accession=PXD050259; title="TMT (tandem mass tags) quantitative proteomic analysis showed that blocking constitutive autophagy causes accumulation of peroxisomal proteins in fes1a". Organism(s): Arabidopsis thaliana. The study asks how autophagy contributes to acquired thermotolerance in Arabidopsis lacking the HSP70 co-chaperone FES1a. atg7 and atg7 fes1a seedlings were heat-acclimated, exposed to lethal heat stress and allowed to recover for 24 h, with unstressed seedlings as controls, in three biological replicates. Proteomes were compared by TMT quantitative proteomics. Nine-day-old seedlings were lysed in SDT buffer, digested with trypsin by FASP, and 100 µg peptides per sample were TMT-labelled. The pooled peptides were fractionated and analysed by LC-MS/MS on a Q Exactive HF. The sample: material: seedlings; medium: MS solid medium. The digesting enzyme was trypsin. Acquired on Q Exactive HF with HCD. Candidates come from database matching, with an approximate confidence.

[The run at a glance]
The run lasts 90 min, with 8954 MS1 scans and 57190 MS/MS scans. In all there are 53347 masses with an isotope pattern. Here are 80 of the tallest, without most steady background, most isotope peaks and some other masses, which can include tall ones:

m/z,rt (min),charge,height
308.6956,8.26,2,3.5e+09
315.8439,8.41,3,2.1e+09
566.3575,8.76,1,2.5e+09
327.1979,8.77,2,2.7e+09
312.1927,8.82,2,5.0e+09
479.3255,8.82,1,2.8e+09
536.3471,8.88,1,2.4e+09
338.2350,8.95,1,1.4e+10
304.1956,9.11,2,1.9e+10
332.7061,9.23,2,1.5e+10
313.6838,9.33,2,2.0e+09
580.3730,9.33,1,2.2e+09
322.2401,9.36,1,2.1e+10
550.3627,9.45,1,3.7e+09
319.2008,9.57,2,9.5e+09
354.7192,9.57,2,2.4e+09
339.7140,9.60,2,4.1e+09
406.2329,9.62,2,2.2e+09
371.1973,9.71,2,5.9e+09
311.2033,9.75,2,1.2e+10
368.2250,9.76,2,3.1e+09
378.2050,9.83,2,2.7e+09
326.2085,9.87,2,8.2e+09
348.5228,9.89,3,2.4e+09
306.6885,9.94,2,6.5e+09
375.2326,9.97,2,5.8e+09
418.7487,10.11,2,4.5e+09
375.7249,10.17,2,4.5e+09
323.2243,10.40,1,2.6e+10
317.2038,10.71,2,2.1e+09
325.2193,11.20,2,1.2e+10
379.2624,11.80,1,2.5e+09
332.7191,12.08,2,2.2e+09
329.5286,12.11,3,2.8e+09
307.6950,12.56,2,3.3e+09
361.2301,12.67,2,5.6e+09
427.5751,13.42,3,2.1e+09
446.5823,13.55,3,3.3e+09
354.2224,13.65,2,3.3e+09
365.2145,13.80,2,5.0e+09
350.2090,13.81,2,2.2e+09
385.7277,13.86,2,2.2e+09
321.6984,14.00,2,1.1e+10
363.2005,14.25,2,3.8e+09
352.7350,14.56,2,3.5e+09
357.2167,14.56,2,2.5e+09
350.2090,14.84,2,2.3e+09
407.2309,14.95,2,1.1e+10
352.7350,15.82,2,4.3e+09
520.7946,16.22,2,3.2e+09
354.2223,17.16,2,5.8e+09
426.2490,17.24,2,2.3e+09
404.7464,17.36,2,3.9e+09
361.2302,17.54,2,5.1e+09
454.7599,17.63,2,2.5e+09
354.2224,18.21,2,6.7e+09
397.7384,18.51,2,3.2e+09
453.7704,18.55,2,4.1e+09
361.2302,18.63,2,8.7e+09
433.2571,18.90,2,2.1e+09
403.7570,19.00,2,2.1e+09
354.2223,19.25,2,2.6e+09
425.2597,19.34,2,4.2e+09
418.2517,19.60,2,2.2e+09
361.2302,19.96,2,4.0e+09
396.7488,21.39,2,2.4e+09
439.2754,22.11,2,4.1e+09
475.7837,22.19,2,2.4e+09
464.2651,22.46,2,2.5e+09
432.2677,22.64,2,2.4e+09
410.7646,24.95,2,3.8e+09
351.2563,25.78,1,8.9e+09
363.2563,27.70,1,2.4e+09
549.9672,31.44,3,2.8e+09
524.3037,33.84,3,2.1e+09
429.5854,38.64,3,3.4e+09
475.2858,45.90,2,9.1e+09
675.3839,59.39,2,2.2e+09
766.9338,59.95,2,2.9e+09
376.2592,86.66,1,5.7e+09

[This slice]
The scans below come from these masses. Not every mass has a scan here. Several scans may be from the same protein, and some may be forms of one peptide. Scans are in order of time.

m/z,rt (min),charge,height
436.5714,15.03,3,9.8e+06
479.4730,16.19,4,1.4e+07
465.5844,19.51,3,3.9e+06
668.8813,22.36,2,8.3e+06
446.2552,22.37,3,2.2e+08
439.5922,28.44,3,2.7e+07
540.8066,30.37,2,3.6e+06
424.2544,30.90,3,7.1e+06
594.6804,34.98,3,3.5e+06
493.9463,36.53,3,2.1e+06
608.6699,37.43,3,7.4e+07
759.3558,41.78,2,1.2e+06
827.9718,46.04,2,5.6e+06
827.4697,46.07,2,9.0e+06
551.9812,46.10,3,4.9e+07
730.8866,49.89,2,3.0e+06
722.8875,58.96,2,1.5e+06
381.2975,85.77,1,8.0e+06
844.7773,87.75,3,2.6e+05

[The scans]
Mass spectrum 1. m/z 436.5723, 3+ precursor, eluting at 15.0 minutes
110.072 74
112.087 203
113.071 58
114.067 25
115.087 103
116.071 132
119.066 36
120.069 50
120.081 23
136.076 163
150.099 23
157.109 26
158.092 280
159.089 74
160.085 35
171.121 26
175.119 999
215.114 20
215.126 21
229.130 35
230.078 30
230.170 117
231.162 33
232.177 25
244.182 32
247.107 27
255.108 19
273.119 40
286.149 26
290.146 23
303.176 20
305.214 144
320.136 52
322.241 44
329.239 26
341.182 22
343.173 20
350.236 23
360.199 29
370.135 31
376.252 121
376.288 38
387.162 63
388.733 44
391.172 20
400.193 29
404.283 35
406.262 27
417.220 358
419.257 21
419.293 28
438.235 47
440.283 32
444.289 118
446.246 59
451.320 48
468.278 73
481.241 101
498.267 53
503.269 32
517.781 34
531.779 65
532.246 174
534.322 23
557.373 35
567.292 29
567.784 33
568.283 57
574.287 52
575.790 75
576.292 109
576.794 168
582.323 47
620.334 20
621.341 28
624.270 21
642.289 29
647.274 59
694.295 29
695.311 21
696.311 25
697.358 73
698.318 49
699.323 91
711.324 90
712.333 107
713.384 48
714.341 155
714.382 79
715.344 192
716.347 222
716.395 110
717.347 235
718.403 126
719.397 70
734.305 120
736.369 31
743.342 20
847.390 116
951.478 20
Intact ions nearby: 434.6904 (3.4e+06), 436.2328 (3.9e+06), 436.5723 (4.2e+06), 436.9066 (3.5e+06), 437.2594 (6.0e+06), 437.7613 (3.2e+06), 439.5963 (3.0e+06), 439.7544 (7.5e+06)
Fragment matches: y_1+ (175.119) | y_2+ (303.176) | y_3+ (417.220) | y_4+ (532.246) | y_6+ (743.342) | y_1-H2O+ (157.109) | y_1-NH3+ (158.092) | y_2-NH3+ (286.149) | y_3-NH3+ (400.193) | immonium R-NH3 (112.087) | immonium F (120.081) | cleaved tag (305.214)
Proposed peptides:
1) (+304.21)-FLNPDNQR (80%)

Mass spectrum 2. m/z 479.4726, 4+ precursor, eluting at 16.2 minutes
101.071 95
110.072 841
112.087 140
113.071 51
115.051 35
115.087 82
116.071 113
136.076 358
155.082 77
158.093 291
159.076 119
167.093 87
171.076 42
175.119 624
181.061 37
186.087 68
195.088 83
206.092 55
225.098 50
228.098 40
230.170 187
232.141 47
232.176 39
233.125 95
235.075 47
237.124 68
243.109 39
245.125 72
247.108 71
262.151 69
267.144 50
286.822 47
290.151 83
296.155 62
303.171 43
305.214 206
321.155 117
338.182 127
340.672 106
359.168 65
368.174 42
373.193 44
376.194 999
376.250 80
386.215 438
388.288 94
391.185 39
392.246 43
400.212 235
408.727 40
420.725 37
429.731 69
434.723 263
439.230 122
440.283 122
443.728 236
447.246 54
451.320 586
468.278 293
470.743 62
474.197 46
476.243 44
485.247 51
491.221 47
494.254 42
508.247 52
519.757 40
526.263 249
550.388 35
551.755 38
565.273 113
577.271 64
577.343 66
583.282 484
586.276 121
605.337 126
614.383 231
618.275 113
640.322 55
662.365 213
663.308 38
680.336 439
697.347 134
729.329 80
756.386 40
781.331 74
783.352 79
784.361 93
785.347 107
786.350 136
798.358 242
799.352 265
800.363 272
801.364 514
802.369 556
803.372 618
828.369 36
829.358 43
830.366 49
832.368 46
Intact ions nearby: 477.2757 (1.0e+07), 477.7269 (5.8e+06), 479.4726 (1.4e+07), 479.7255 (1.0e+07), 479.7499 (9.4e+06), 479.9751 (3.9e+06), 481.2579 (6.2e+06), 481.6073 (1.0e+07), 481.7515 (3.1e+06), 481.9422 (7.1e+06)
Fragment matches: y_1+ (175.119) | y_2+ (338.182) | y_3+ (439.230) | y_4+ (526.263) | y_5+ (583.282) | y_6+ (680.336) | y_6++ (340.672) | b_1+ (468.278) | b_2+ (605.337) | b_2++ (303.171) | b_4++ (400.212) | b_4+++ (267.144) | b_5++ (443.728) | b_5+++ (296.155) | b_8++ (618.275) | y_1-NH3+ (158.093) | y_2-NH3+ (321.155) | y_4-H2O+ (508.247) | y_5-H2O+ (565.273) | y_6-NH3+ (663.308) | b_5-H2O++ (434.723) | b_7-H2O++ (551.755) | a_1+ (440.283) | a_2+ (577.343) | immonium H (110.072) | immonium R-NH3 (112.087) | immonium Y (136.076) | cleaved tag (305.214)
Proposed peptides:
1) (+304.21)-YHGHSM(+15.99)SDPGSTYR (99%)

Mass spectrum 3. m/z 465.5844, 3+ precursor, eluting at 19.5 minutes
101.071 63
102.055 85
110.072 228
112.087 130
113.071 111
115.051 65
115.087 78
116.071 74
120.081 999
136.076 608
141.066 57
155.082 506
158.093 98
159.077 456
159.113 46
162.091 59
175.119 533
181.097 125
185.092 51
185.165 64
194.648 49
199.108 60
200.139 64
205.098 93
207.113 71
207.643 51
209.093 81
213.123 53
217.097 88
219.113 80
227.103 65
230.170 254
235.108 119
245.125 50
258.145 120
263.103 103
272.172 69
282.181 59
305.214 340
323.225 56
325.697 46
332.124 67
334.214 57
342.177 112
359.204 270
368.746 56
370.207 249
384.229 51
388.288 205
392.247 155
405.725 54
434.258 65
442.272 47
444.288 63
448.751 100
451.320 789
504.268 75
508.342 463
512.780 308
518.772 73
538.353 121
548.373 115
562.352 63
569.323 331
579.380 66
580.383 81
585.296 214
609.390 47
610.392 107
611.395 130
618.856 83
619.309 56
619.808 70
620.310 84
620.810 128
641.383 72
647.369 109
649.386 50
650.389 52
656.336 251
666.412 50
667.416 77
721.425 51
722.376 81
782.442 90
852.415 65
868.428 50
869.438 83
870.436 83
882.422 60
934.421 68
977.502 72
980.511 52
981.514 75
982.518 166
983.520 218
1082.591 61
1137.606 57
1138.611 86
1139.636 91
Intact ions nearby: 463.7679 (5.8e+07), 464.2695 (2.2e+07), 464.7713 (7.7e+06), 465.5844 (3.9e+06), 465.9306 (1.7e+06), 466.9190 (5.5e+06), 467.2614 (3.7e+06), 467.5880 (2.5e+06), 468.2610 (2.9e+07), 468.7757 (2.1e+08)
Fragment matches: y_1+ (175.119) | y_3+ (359.204) | y_5+ (585.296) | y_6+ (656.336) | y_8+ (934.421) | b_3++ (370.207) | b_4++ (405.725) | b_6++ (518.772) | y_1-NH3+ (158.093) | y_2-NH3+ (245.125) | y_3-NH3+ (342.177) | b_3-NH3+ (722.376) | immonium E (102.055) | immonium R-NH3 (112.087) | immonium Y (136.076) | cleaved tag (305.214)
Proposed peptides:
1) (+304.21)-RYDAPEPSR (75%)

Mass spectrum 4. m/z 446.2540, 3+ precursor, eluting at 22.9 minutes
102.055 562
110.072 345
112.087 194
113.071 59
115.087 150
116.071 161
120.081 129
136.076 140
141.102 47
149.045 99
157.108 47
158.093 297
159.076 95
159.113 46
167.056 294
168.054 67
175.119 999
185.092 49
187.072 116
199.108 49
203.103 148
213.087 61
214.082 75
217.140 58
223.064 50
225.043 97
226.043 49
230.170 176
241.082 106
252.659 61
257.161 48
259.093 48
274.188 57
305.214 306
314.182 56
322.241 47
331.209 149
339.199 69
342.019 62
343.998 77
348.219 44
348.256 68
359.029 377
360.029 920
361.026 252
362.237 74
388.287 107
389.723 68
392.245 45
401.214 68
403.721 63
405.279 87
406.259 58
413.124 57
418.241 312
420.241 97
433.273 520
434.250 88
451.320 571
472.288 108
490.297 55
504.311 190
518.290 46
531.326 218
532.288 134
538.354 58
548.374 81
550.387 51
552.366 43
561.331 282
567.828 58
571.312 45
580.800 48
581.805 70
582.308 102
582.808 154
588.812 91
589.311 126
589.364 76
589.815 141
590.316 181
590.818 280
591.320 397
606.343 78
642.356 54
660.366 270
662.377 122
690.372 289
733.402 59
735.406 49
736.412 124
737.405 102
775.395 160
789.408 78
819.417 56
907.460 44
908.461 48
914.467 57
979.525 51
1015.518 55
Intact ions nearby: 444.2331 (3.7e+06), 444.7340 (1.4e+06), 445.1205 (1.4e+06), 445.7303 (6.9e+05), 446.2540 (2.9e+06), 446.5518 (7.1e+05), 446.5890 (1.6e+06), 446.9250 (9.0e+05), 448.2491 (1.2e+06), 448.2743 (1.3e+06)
Fragment matches: y_1+ (175.119) | y_2+ (274.188) | y_3+ (331.209) | y_4+ (418.241) | y_5+ (531.326) | y_6+ (660.366) | y_7+ (775.395) | b_1+ (406.259) | b_3++ (339.199) | b_4++ (403.721) | b_7++ (532.288) | y_1-H2O+ (157.108) | y_1-NH3+ (158.093) | y_2-NH3+ (257.161) | y_3-NH3+ (314.182) | y_4-NH3+ (401.214) | y_6-H2O+ (642.356) | y_8-NH3+ (914.467) | b_4-NH3+ (789.408) | immonium E (102.055) | immonium R-NH3 (112.087) | cleaved tag (305.214)
Proposed peptides:
1) (+304.21)-TRDEISGVR (99%)

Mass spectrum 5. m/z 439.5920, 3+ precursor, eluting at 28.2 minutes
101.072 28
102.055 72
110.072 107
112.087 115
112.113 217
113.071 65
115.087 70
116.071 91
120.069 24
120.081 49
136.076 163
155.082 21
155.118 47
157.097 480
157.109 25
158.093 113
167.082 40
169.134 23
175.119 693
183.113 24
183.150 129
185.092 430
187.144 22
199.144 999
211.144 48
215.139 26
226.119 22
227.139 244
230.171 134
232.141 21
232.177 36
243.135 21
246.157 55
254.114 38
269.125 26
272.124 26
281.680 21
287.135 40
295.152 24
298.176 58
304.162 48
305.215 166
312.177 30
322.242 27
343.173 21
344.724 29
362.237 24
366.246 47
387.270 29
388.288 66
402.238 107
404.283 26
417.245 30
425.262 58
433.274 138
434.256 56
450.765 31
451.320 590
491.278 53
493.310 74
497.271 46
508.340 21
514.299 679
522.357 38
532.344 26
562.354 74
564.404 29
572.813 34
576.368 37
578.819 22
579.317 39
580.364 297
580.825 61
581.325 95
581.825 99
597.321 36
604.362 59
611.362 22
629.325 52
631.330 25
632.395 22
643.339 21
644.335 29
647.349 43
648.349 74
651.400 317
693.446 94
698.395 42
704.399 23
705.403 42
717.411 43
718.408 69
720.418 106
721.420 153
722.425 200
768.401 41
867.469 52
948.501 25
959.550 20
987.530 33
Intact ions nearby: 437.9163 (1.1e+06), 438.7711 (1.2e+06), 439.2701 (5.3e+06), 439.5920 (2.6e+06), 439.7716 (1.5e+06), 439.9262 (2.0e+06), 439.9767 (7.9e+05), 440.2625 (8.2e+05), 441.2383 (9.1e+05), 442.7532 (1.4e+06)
Fragment matches: y_1+ (175.119) | y_2+ (304.162) | y_3+ (417.245) | y_4+ (514.299) | y_5+ (629.325) | b_1+ (433.274) | b_2+ (532.344) | b_3++ (344.724) | b_4++ (402.238) | b_5++ (450.765) | y_1-H2O+ (157.109) | y_1-NH3+ (158.093) | y_2-NH3+ (287.135) | y_4-NH3+ (497.271) | y_6-NH3+ (768.401) | y_7-NH3+ (867.469) | immonium Q (101.072) | immonium E (102.055) | immonium R-NH3 (112.087) | cleaved tag (305.215)
Proposed peptides:
1) (+304.21)-QVRDPIER (99%)

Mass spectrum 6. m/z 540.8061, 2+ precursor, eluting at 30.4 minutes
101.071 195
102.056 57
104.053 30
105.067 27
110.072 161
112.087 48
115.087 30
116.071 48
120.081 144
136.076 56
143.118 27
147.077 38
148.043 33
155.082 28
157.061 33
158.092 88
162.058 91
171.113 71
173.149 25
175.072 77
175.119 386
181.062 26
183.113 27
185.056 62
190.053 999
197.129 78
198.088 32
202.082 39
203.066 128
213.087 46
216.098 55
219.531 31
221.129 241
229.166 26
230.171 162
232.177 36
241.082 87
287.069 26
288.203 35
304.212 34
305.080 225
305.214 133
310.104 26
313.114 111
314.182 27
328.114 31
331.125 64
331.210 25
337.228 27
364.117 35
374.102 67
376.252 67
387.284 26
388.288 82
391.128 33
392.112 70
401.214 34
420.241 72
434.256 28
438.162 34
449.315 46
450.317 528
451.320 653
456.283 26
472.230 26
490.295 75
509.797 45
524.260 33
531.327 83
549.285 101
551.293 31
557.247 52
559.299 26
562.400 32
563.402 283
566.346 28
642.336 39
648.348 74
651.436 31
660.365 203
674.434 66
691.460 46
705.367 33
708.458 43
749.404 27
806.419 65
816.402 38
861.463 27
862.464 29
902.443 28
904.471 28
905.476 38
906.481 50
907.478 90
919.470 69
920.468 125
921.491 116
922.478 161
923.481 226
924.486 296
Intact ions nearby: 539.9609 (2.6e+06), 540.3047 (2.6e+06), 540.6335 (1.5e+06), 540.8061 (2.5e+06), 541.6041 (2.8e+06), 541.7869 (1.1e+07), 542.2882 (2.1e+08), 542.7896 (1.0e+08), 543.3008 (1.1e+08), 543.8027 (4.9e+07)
Fragment matches: nothing assigned
Proposed peptides: unassigned

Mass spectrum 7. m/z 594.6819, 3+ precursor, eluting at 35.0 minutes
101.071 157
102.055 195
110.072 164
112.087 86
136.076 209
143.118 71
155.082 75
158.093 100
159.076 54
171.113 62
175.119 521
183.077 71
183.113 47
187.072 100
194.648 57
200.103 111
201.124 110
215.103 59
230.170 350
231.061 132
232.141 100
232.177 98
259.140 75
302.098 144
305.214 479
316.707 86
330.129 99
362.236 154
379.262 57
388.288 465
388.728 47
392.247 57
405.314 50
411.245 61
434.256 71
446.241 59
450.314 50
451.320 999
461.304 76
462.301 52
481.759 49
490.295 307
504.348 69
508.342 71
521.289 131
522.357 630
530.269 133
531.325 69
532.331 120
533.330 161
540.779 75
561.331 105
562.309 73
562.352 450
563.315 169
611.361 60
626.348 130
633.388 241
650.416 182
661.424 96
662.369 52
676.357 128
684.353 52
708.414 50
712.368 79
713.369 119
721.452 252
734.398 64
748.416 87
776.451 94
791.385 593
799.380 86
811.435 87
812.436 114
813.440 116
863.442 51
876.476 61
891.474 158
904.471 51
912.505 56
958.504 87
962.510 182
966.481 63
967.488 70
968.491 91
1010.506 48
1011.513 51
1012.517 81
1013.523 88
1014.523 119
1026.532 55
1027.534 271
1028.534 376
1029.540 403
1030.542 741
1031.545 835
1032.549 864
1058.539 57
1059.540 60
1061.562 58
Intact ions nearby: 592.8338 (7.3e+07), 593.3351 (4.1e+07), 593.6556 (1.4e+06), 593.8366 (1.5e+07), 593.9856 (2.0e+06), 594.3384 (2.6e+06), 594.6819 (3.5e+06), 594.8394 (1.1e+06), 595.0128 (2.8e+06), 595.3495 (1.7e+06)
Fragment matches: y_1+ (451.320) | y_2+ (522.357) | y_3+ (650.416) | y_4+ (721.452) | b_2+ (562.352) | b_3+ (661.424) | b_4+ (776.451) | b_4++ (388.728) | b_5+ (891.474) | b_5++ (446.241) | b_6+ (962.510) | b_6++ (481.759) | y_2-H2O+ (504.348) | y_3-NH3+ (633.388) | a_1+ (405.314) | DDA internal (302.098) | VDD internal (330.129) | immonium Q (101.071) | immonium E (102.055) | cleaved tag (305.214)
Proposed peptides:
1) K(+304.21)EVDDAVAQAK(+304.21) (98%)

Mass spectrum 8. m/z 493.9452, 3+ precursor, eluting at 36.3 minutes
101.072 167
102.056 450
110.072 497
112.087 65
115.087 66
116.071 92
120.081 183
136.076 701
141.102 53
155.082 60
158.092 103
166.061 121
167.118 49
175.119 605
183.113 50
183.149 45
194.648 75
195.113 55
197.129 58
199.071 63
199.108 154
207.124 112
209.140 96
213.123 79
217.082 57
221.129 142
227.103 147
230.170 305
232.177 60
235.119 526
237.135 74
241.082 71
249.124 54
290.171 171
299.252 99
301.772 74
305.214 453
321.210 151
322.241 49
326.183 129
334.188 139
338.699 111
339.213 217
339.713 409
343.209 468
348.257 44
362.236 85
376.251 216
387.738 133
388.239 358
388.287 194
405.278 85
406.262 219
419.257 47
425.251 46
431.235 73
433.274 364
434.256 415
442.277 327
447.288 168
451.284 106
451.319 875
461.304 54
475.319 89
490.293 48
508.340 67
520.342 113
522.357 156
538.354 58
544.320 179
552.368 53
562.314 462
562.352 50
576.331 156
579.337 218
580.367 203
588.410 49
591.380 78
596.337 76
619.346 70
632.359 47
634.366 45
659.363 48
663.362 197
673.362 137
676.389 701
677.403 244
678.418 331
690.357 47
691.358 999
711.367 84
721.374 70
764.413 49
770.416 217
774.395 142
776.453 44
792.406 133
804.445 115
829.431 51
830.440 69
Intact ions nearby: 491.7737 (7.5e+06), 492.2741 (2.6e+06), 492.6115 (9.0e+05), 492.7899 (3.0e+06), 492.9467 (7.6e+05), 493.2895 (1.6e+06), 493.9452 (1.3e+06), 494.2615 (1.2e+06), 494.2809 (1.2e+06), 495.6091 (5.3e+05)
Fragment matches: y_1+ (175.119) | y_3+ (343.209) | y_4+ (442.277) | y_5+ (579.337) | y_5++ (290.171) | y_6+ (676.389) | y_6++ (338.699) | b_1+ (434.256) | b_2+ (562.314) | b_3+ (691.358) | b_4+ (804.445) | y_1-NH3+ (158.092) | y_3-NH3+ (326.183) | y_4-NH3+ (425.251) | y_6-NH3+ (659.363) | a_1+ (406.262) | a_3+ (663.362) | a_4+ (776.453) | PHV internal (334.188) | immonium Q (101.072) | immonium E (102.056) | immonium H (110.072) | immonium R-NH3 (112.087) | cleaved tag (305.214)
Proposed peptides:
1) (+304.21)-EQEIPHVPAR (98%)

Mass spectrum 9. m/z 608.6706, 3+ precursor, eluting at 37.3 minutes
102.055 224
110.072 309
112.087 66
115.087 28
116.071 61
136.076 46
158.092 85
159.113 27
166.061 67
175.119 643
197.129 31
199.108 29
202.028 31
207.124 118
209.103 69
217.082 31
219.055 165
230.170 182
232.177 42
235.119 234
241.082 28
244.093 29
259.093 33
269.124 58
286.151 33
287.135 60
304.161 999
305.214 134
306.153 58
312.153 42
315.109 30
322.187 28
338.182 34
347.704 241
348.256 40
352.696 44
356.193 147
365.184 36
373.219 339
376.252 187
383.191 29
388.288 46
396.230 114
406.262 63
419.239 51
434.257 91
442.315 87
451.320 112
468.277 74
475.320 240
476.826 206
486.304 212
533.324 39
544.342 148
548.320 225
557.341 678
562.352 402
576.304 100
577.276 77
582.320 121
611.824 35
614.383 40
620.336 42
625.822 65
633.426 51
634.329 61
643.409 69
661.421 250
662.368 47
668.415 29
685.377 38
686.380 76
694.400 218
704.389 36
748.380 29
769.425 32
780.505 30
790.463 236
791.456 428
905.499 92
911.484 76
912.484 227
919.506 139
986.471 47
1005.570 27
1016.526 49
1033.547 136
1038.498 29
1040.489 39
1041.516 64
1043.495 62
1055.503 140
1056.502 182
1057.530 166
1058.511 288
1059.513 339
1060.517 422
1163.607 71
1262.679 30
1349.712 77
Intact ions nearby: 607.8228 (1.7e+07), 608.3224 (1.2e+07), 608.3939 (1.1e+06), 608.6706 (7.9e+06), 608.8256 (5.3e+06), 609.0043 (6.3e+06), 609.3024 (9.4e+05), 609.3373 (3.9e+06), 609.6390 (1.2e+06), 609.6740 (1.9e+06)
Fragment matches: y_1+ (175.119) | y_3+ (373.219) | y_4+ (486.304) | y_5+ (557.341) | y_6+ (694.400) | y_6++ (347.704) | y_7+ (791.456) | y_7++ (396.230) | y_8+ (905.499) | b_1+ (376.252) | b_2+ (475.320) | b_3+ (562.352) | b_4+ (661.421) | b_5+ (790.463) | b_6+ (919.506) | b_7+ (1033.547) | b_9++ (634.329) | y_1-NH3+ (158.092) | y_3-NH3+ (356.193) | b_3-H2O+ (544.342) | b_4-H2O+ (643.409) | b_7-NH3+ (1016.526) | b_9-NH3++ (625.822) | a_1+ (348.256) | a_4+ (633.426) | PT internal (199.108) | PH-CO internal (207.124) | HA internal (209.103) | PH internal (235.119) | EE-H2O internal (241.082) | EN internal (244.093) | EE internal (259.093) | HAI internal (322.187) | PHAI internal (419.239) | immonium E (102.055) | immonium H (110.072) | immonium R-NH3 (112.087) | cleaved tag (305.214)
Proposed peptides:
1) (+304.21)-AVSVEENPHAIPTR (99%)

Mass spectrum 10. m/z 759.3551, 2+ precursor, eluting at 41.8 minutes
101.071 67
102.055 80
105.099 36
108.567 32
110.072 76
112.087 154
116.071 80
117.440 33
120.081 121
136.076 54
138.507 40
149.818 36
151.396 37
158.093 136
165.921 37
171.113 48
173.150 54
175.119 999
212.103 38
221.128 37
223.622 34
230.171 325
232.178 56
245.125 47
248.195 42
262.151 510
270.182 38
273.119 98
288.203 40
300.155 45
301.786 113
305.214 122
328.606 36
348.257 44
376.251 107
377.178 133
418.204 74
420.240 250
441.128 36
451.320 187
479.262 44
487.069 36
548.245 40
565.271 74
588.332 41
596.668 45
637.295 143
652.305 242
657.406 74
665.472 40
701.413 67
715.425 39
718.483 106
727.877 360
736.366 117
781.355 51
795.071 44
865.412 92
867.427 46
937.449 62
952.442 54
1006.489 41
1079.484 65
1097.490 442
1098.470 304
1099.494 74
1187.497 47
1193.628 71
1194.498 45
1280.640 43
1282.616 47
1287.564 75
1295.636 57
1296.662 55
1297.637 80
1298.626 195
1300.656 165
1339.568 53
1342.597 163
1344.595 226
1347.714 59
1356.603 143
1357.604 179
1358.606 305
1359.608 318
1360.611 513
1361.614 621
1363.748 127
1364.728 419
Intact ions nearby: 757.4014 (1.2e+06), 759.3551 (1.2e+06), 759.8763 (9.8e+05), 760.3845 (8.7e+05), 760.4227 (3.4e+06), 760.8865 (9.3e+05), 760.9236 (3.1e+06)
Fragment matches: y_1+ (175.119) | y_4+ (418.204) | y_5+ (565.271) | y_6+ (652.305) | y_7+ (781.355) | y_9+ (937.449) | y_10+ (1097.490) | b_1+ (420.240) | b_3+ (637.295) | b_4+ (736.366) | b_5+ (865.412) | b_6+ (952.442) | b_7+ (1099.494) | b_10+ (1342.597) | y_1-NH3+ (158.093) | y_2-NH3+ (273.119) | y_5-NH3+ (548.245) | immonium E (102.055) | immonium R-NH3 (112.087) | immonium F (120.081) | cleaved tag (305.214)
Proposed peptides:
1) (+304.21)-DC(+57.02)GVESFGADR as its M+1 isotope (99%)

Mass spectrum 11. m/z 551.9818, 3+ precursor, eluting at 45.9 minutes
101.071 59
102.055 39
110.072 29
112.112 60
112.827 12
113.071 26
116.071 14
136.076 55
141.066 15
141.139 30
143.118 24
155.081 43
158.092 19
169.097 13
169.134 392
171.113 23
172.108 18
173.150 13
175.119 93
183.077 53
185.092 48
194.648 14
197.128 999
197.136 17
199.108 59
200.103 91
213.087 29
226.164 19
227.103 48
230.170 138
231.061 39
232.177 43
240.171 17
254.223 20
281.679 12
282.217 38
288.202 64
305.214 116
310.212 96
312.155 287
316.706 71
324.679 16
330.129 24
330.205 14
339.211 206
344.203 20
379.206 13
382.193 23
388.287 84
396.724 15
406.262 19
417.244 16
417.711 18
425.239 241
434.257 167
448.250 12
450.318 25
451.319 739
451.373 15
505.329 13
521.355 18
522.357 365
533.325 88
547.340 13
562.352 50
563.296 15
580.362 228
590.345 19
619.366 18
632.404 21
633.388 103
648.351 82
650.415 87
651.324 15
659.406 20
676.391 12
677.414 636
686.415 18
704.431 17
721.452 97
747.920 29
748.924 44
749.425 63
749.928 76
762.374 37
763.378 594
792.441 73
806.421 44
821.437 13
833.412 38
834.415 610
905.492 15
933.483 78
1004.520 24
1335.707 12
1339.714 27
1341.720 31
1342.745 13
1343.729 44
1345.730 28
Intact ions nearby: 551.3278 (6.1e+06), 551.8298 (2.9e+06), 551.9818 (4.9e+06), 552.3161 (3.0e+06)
Against scan 7, this peptide measures about 128.10 Da lighter. Recurring here: that scan's y_1+, y_2+, y_3+ and y_4+. Moved by the same mass: that scan's b_2+ to 434.257 (b_1+ here), b_3+ to 533.325 (b_2+ here), b_4+ to 648.351 (b_3+ here), b_5+ to 763.378 (b_4+ here), b_6+ to 834.415 (b_5+ here).
Fragment matches: y_1+ (451.319) | y_1++ (226.164) | y_2+ (522.357) | y_3+ (650.415) | y_4+ (721.452) | b_1+ (434.257) | b_2+ (533.325) | b_3+ (648.351) | b_4+ (763.378) | b_5+ (834.415) | b_6+ (933.483) | b_7+ (1004.520) | y_3-H2O+ (632.404) | y_3-NH3+ (633.388) | y_4-NH3+ (704.431) | a_1+ (406.262) | a_2+ (505.329) | a_5+ (806.421) | a_6+ (905.492) | VDD internal (330.129) | immonium Q (101.071) | immonium E (102.055) | cleaved tag (305.214)
Proposed peptides:
1) (+304.21)-EVDDAVAQAK(+304.21) (99%)

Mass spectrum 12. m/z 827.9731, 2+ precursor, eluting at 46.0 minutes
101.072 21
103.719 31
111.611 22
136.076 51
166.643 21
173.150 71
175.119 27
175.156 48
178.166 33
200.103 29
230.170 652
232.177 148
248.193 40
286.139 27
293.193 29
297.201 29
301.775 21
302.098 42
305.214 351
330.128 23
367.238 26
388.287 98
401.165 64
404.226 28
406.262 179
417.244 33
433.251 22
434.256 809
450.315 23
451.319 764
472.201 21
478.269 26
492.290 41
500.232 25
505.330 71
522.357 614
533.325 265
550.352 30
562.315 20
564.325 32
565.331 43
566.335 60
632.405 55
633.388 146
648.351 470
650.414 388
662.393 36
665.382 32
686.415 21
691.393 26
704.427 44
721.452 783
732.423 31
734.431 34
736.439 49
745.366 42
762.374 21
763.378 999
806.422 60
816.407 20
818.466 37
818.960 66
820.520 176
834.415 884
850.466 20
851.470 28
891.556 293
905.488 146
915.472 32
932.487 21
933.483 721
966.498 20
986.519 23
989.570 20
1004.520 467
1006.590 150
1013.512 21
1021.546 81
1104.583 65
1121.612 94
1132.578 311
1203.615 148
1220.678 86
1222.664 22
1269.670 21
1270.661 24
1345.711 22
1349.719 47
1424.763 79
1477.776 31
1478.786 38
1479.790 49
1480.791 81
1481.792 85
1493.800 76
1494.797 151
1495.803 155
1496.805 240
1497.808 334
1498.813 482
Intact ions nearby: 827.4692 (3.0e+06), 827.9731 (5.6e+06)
Fragment matches: y_1+ (451.319) | y_2+ (522.357) | y_3+ (650.414) | y_4+ (721.452) | y_5+ (820.520) | y_6+ (891.556) | y_7+ (1006.590) | y_8+ (1121.612) | y_9+ (1220.678) | b_1+ (434.256) | b_2+ (533.325) | b_3+ (648.351) | b_4+ (763.378) | b_5+ (834.415) | b_6+ (933.483) | b_7+ (1004.520) | b_8+ (1132.578) | b_9+ (1203.615) | y_3-H2O+ (632.405) | y_3-NH3+ (633.388) | y_4-NH3+ (704.427) | y_8-NH3+ (1104.583) | b_4-H2O+ (745.366) | b_5-H2O+ (816.407) | b_6-H2O+ (915.472) | b_7-H2O+ (986.519) | a_1+ (406.262) | a_2+ (505.330) | a_5+ (806.422) | a_6+ (905.488) | precursor-H2O++ (818.466) | precursor-NH3++ (818.960) | AQ internal (200.103) | DAV internal (286.139) | DDA internal (302.098) | VDD internal (330.128) | VDDA internal (401.165) | immonium Q (101.072) | cleaved tag (305.214)
Proposed peptides:
1) (+304.21)-EVDDAVAQAK(+304.21) as its M+1 isotope (99%)

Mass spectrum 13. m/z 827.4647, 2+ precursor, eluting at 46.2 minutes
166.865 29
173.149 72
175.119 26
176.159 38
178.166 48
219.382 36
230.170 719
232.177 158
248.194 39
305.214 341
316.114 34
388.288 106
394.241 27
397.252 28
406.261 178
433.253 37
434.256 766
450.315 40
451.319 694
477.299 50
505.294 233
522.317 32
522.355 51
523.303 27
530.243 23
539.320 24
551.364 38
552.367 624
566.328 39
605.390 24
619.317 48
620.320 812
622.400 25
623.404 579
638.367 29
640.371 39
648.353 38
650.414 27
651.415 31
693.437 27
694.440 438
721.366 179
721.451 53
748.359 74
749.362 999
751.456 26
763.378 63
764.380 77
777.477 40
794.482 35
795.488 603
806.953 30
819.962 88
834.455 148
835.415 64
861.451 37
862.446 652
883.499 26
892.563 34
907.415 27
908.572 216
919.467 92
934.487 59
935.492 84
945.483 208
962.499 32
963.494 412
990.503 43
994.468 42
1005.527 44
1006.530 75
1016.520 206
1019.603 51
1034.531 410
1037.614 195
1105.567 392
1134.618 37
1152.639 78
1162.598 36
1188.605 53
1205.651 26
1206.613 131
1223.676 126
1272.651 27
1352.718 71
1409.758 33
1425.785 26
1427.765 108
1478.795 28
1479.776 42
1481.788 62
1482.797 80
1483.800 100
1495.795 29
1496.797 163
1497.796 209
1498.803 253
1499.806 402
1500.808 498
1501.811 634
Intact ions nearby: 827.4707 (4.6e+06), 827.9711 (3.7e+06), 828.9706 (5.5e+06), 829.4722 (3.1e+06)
Same neutral mass as scan 11, in a different charge state and at about the same time. Shared peaks include scan 11's b_1+, b_3+, b_4+, y_1+, y_2+, y_3+ and y_4+.
Fragment matches: y_1+ (451.319) | y_2+ (522.355) | y_3+ (650.414) | y_4+ (721.451) | b_1+ (434.256) | b_3+ (648.353) | b_4+ (763.378) | a_1+ (406.261) | cleaved tag (305.214)
Proposed peptides:
1) (+304.21)-EVDDAVAQAK(+304.21) (85%)

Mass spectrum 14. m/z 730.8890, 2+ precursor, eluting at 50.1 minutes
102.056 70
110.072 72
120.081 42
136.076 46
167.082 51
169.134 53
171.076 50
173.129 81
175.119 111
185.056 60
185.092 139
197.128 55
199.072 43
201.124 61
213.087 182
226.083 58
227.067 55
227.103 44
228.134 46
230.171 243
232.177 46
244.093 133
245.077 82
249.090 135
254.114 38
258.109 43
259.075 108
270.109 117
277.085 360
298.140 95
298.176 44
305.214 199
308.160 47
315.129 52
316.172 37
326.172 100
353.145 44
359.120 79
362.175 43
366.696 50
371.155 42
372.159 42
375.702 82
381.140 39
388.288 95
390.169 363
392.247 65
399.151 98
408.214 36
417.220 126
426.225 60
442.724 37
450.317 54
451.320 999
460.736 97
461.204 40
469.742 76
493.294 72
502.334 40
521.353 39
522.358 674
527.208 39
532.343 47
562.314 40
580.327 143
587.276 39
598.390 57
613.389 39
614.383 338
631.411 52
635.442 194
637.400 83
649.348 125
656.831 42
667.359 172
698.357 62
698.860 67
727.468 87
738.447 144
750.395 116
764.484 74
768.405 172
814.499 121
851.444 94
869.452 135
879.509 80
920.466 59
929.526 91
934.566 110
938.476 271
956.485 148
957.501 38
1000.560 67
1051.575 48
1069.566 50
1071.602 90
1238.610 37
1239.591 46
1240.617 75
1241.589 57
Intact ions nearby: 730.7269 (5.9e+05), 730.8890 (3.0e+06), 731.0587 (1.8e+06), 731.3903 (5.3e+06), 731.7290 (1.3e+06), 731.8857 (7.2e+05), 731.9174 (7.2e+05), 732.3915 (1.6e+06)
Fragment matches: y_1+ (451.320) | y_2+ (614.383) | y_3+ (727.468) | y_4+ (814.499) | y_5+ (929.526) | y_6+ (1000.560) | y_7+ (1071.602) | b_2+ (277.085) | b_3+ (390.169) | b_4+ (461.204) | b_2-CH4SO+ (213.087) | b_2-H2O+ (259.075) | b_3-CH4SO+ (326.172) | b_3-H2O+ (372.159) | a_2+ (249.090) | a_3+ (362.175) | AAD internal (258.109) | immonium E (102.056) | immonium Y (136.076) | cleaved tag (305.214)
Proposed peptides:
1) M(+15.99)EIAADSLYK(+304.21) (99%)

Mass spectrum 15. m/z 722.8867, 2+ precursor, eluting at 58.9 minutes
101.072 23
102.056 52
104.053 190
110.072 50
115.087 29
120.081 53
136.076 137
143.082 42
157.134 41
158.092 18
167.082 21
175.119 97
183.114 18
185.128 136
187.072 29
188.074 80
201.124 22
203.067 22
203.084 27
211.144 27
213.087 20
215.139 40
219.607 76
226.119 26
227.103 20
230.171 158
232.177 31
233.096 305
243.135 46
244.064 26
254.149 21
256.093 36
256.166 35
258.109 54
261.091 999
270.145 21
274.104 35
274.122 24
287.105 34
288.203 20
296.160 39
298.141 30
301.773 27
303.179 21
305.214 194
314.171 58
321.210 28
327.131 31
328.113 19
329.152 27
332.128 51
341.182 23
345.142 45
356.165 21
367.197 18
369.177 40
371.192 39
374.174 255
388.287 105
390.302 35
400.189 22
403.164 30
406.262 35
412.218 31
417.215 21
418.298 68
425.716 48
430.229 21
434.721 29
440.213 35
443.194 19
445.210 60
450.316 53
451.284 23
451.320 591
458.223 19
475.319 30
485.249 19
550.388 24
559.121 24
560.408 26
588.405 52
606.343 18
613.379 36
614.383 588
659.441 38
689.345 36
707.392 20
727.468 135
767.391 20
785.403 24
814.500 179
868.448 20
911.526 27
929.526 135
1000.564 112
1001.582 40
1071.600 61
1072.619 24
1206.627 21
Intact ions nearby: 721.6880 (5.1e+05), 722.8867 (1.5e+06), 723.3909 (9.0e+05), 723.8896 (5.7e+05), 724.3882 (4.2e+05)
Relative to scan 14, the neutral mass is about 16.00 Da lighter. Shared peaks include that scan's y_1+, y_2+, y_3+, y_4+, y_5+, y_6+ and y_7+. Moved by the same mass: scan 14's b_3+ to 374.174, b_4+ to 445.210.
Fragment matches: y_1+ (451.320) | y_2+ (614.383) | y_3+ (727.468) | y_4+ (814.500) | y_5+ (929.526) | y_6+ (1000.564) | y_7+ (1071.600) | b_2+ (261.091) | b_3+ (374.174) | b_4+ (445.210) | b_3-H2O+ (356.165) | a_2+ (233.096) | a_4+ (417.215) | AA-CO internal (115.087) | AA internal (143.082) | IA-CO internal (157.134) | SL-H2O internal (183.114) | IA internal (185.128) | AD internal (187.072) | SL internal (201.124) | DS internal (203.067) | EI-CO internal (215.139) | EI internal (243.135) | ADS-H2O internal (256.093) | IAA internal (256.166) | AAD internal (258.109) | ADS internal (274.104) | EIA-H2O internal (296.160) | EIA internal (314.171) | AADS internal (345.142) | IAAD internal (371.192) | immonium E (102.056) | immonium M (104.053) | immonium Y (136.076) | cleaved tag (305.214)
Proposed peptides:
1) MEIAADSLYK(+304.21) (99%)

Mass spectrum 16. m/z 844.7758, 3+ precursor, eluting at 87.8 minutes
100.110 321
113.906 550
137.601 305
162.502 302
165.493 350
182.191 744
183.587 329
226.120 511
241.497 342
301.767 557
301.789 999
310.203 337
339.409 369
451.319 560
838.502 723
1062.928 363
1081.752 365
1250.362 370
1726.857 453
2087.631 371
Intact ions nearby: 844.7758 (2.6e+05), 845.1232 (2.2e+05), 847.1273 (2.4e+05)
Fragment matches: nothing assigned
Proposed peptides: no peptide assigned

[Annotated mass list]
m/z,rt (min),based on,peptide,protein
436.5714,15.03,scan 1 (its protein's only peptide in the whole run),(+304.21)-FLNPDNQR (uncertain),"Uncharacterized protein (A0A178U7V4), if the peptide is right (rests on one peptide)"
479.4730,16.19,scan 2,(+304.21)-YHGHSM(+15.99)SDPGSTYR,IAR4 (or a close relative)
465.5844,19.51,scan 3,(+304.21)-RYDAPEPSR (uncertain),"T15F17.i, if the peptide is right"
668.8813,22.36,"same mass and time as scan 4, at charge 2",(+304.21)-TRDEISGVR,IAR4 (or a close relative)
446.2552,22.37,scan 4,(+304.21)-TRDEISGVR,IAR4 (or a close relative)
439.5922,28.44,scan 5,(+304.21)-QVRDPIER,IAR4
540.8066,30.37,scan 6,unknown,-
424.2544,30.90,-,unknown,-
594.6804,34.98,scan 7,K(+304.21)EVDDAVAQAK(+304.21),IAR4
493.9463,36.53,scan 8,(+304.21)-EQEIPHVPAR,T15F17.i
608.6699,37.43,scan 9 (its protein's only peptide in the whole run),(+304.21)-AVSVEENPHAIPTR,HOL1 (rests on one peptide)
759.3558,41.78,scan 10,(+304.21)-DC(+57.02)GVESFGADR as its M+1 isotope,IAR4
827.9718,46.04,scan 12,(+304.21)-EVDDAVAQAK(+304.21) as its M+1 isotope,IAR4
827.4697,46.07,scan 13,(+304.21)-EVDDAVAQAK(+304.21),IAR4
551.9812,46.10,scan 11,(+304.21)-EVDDAVAQAK(+304.21),IAR4
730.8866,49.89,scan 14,M(+15.99)EIAADSLYK(+304.21),IAR4 (or a close relative)
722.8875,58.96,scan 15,MEIAADSLYK(+304.21),IAR4 (or a close relative)
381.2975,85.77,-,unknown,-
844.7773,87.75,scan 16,unknown,-

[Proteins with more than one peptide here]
- Scans 2, 4, 5, 7, 10, 11, 12, 13, 14 and 15: 7 peptides of Pyruvate dehydrogenase E1 component subunit alpha-2, mitochondrial (IAR4, Q8H1Y0). These scans cover residues 76-85, 292-322, 347-357 and 375-385 of its 393 residues. 3 of the peptides could also come from a close relative.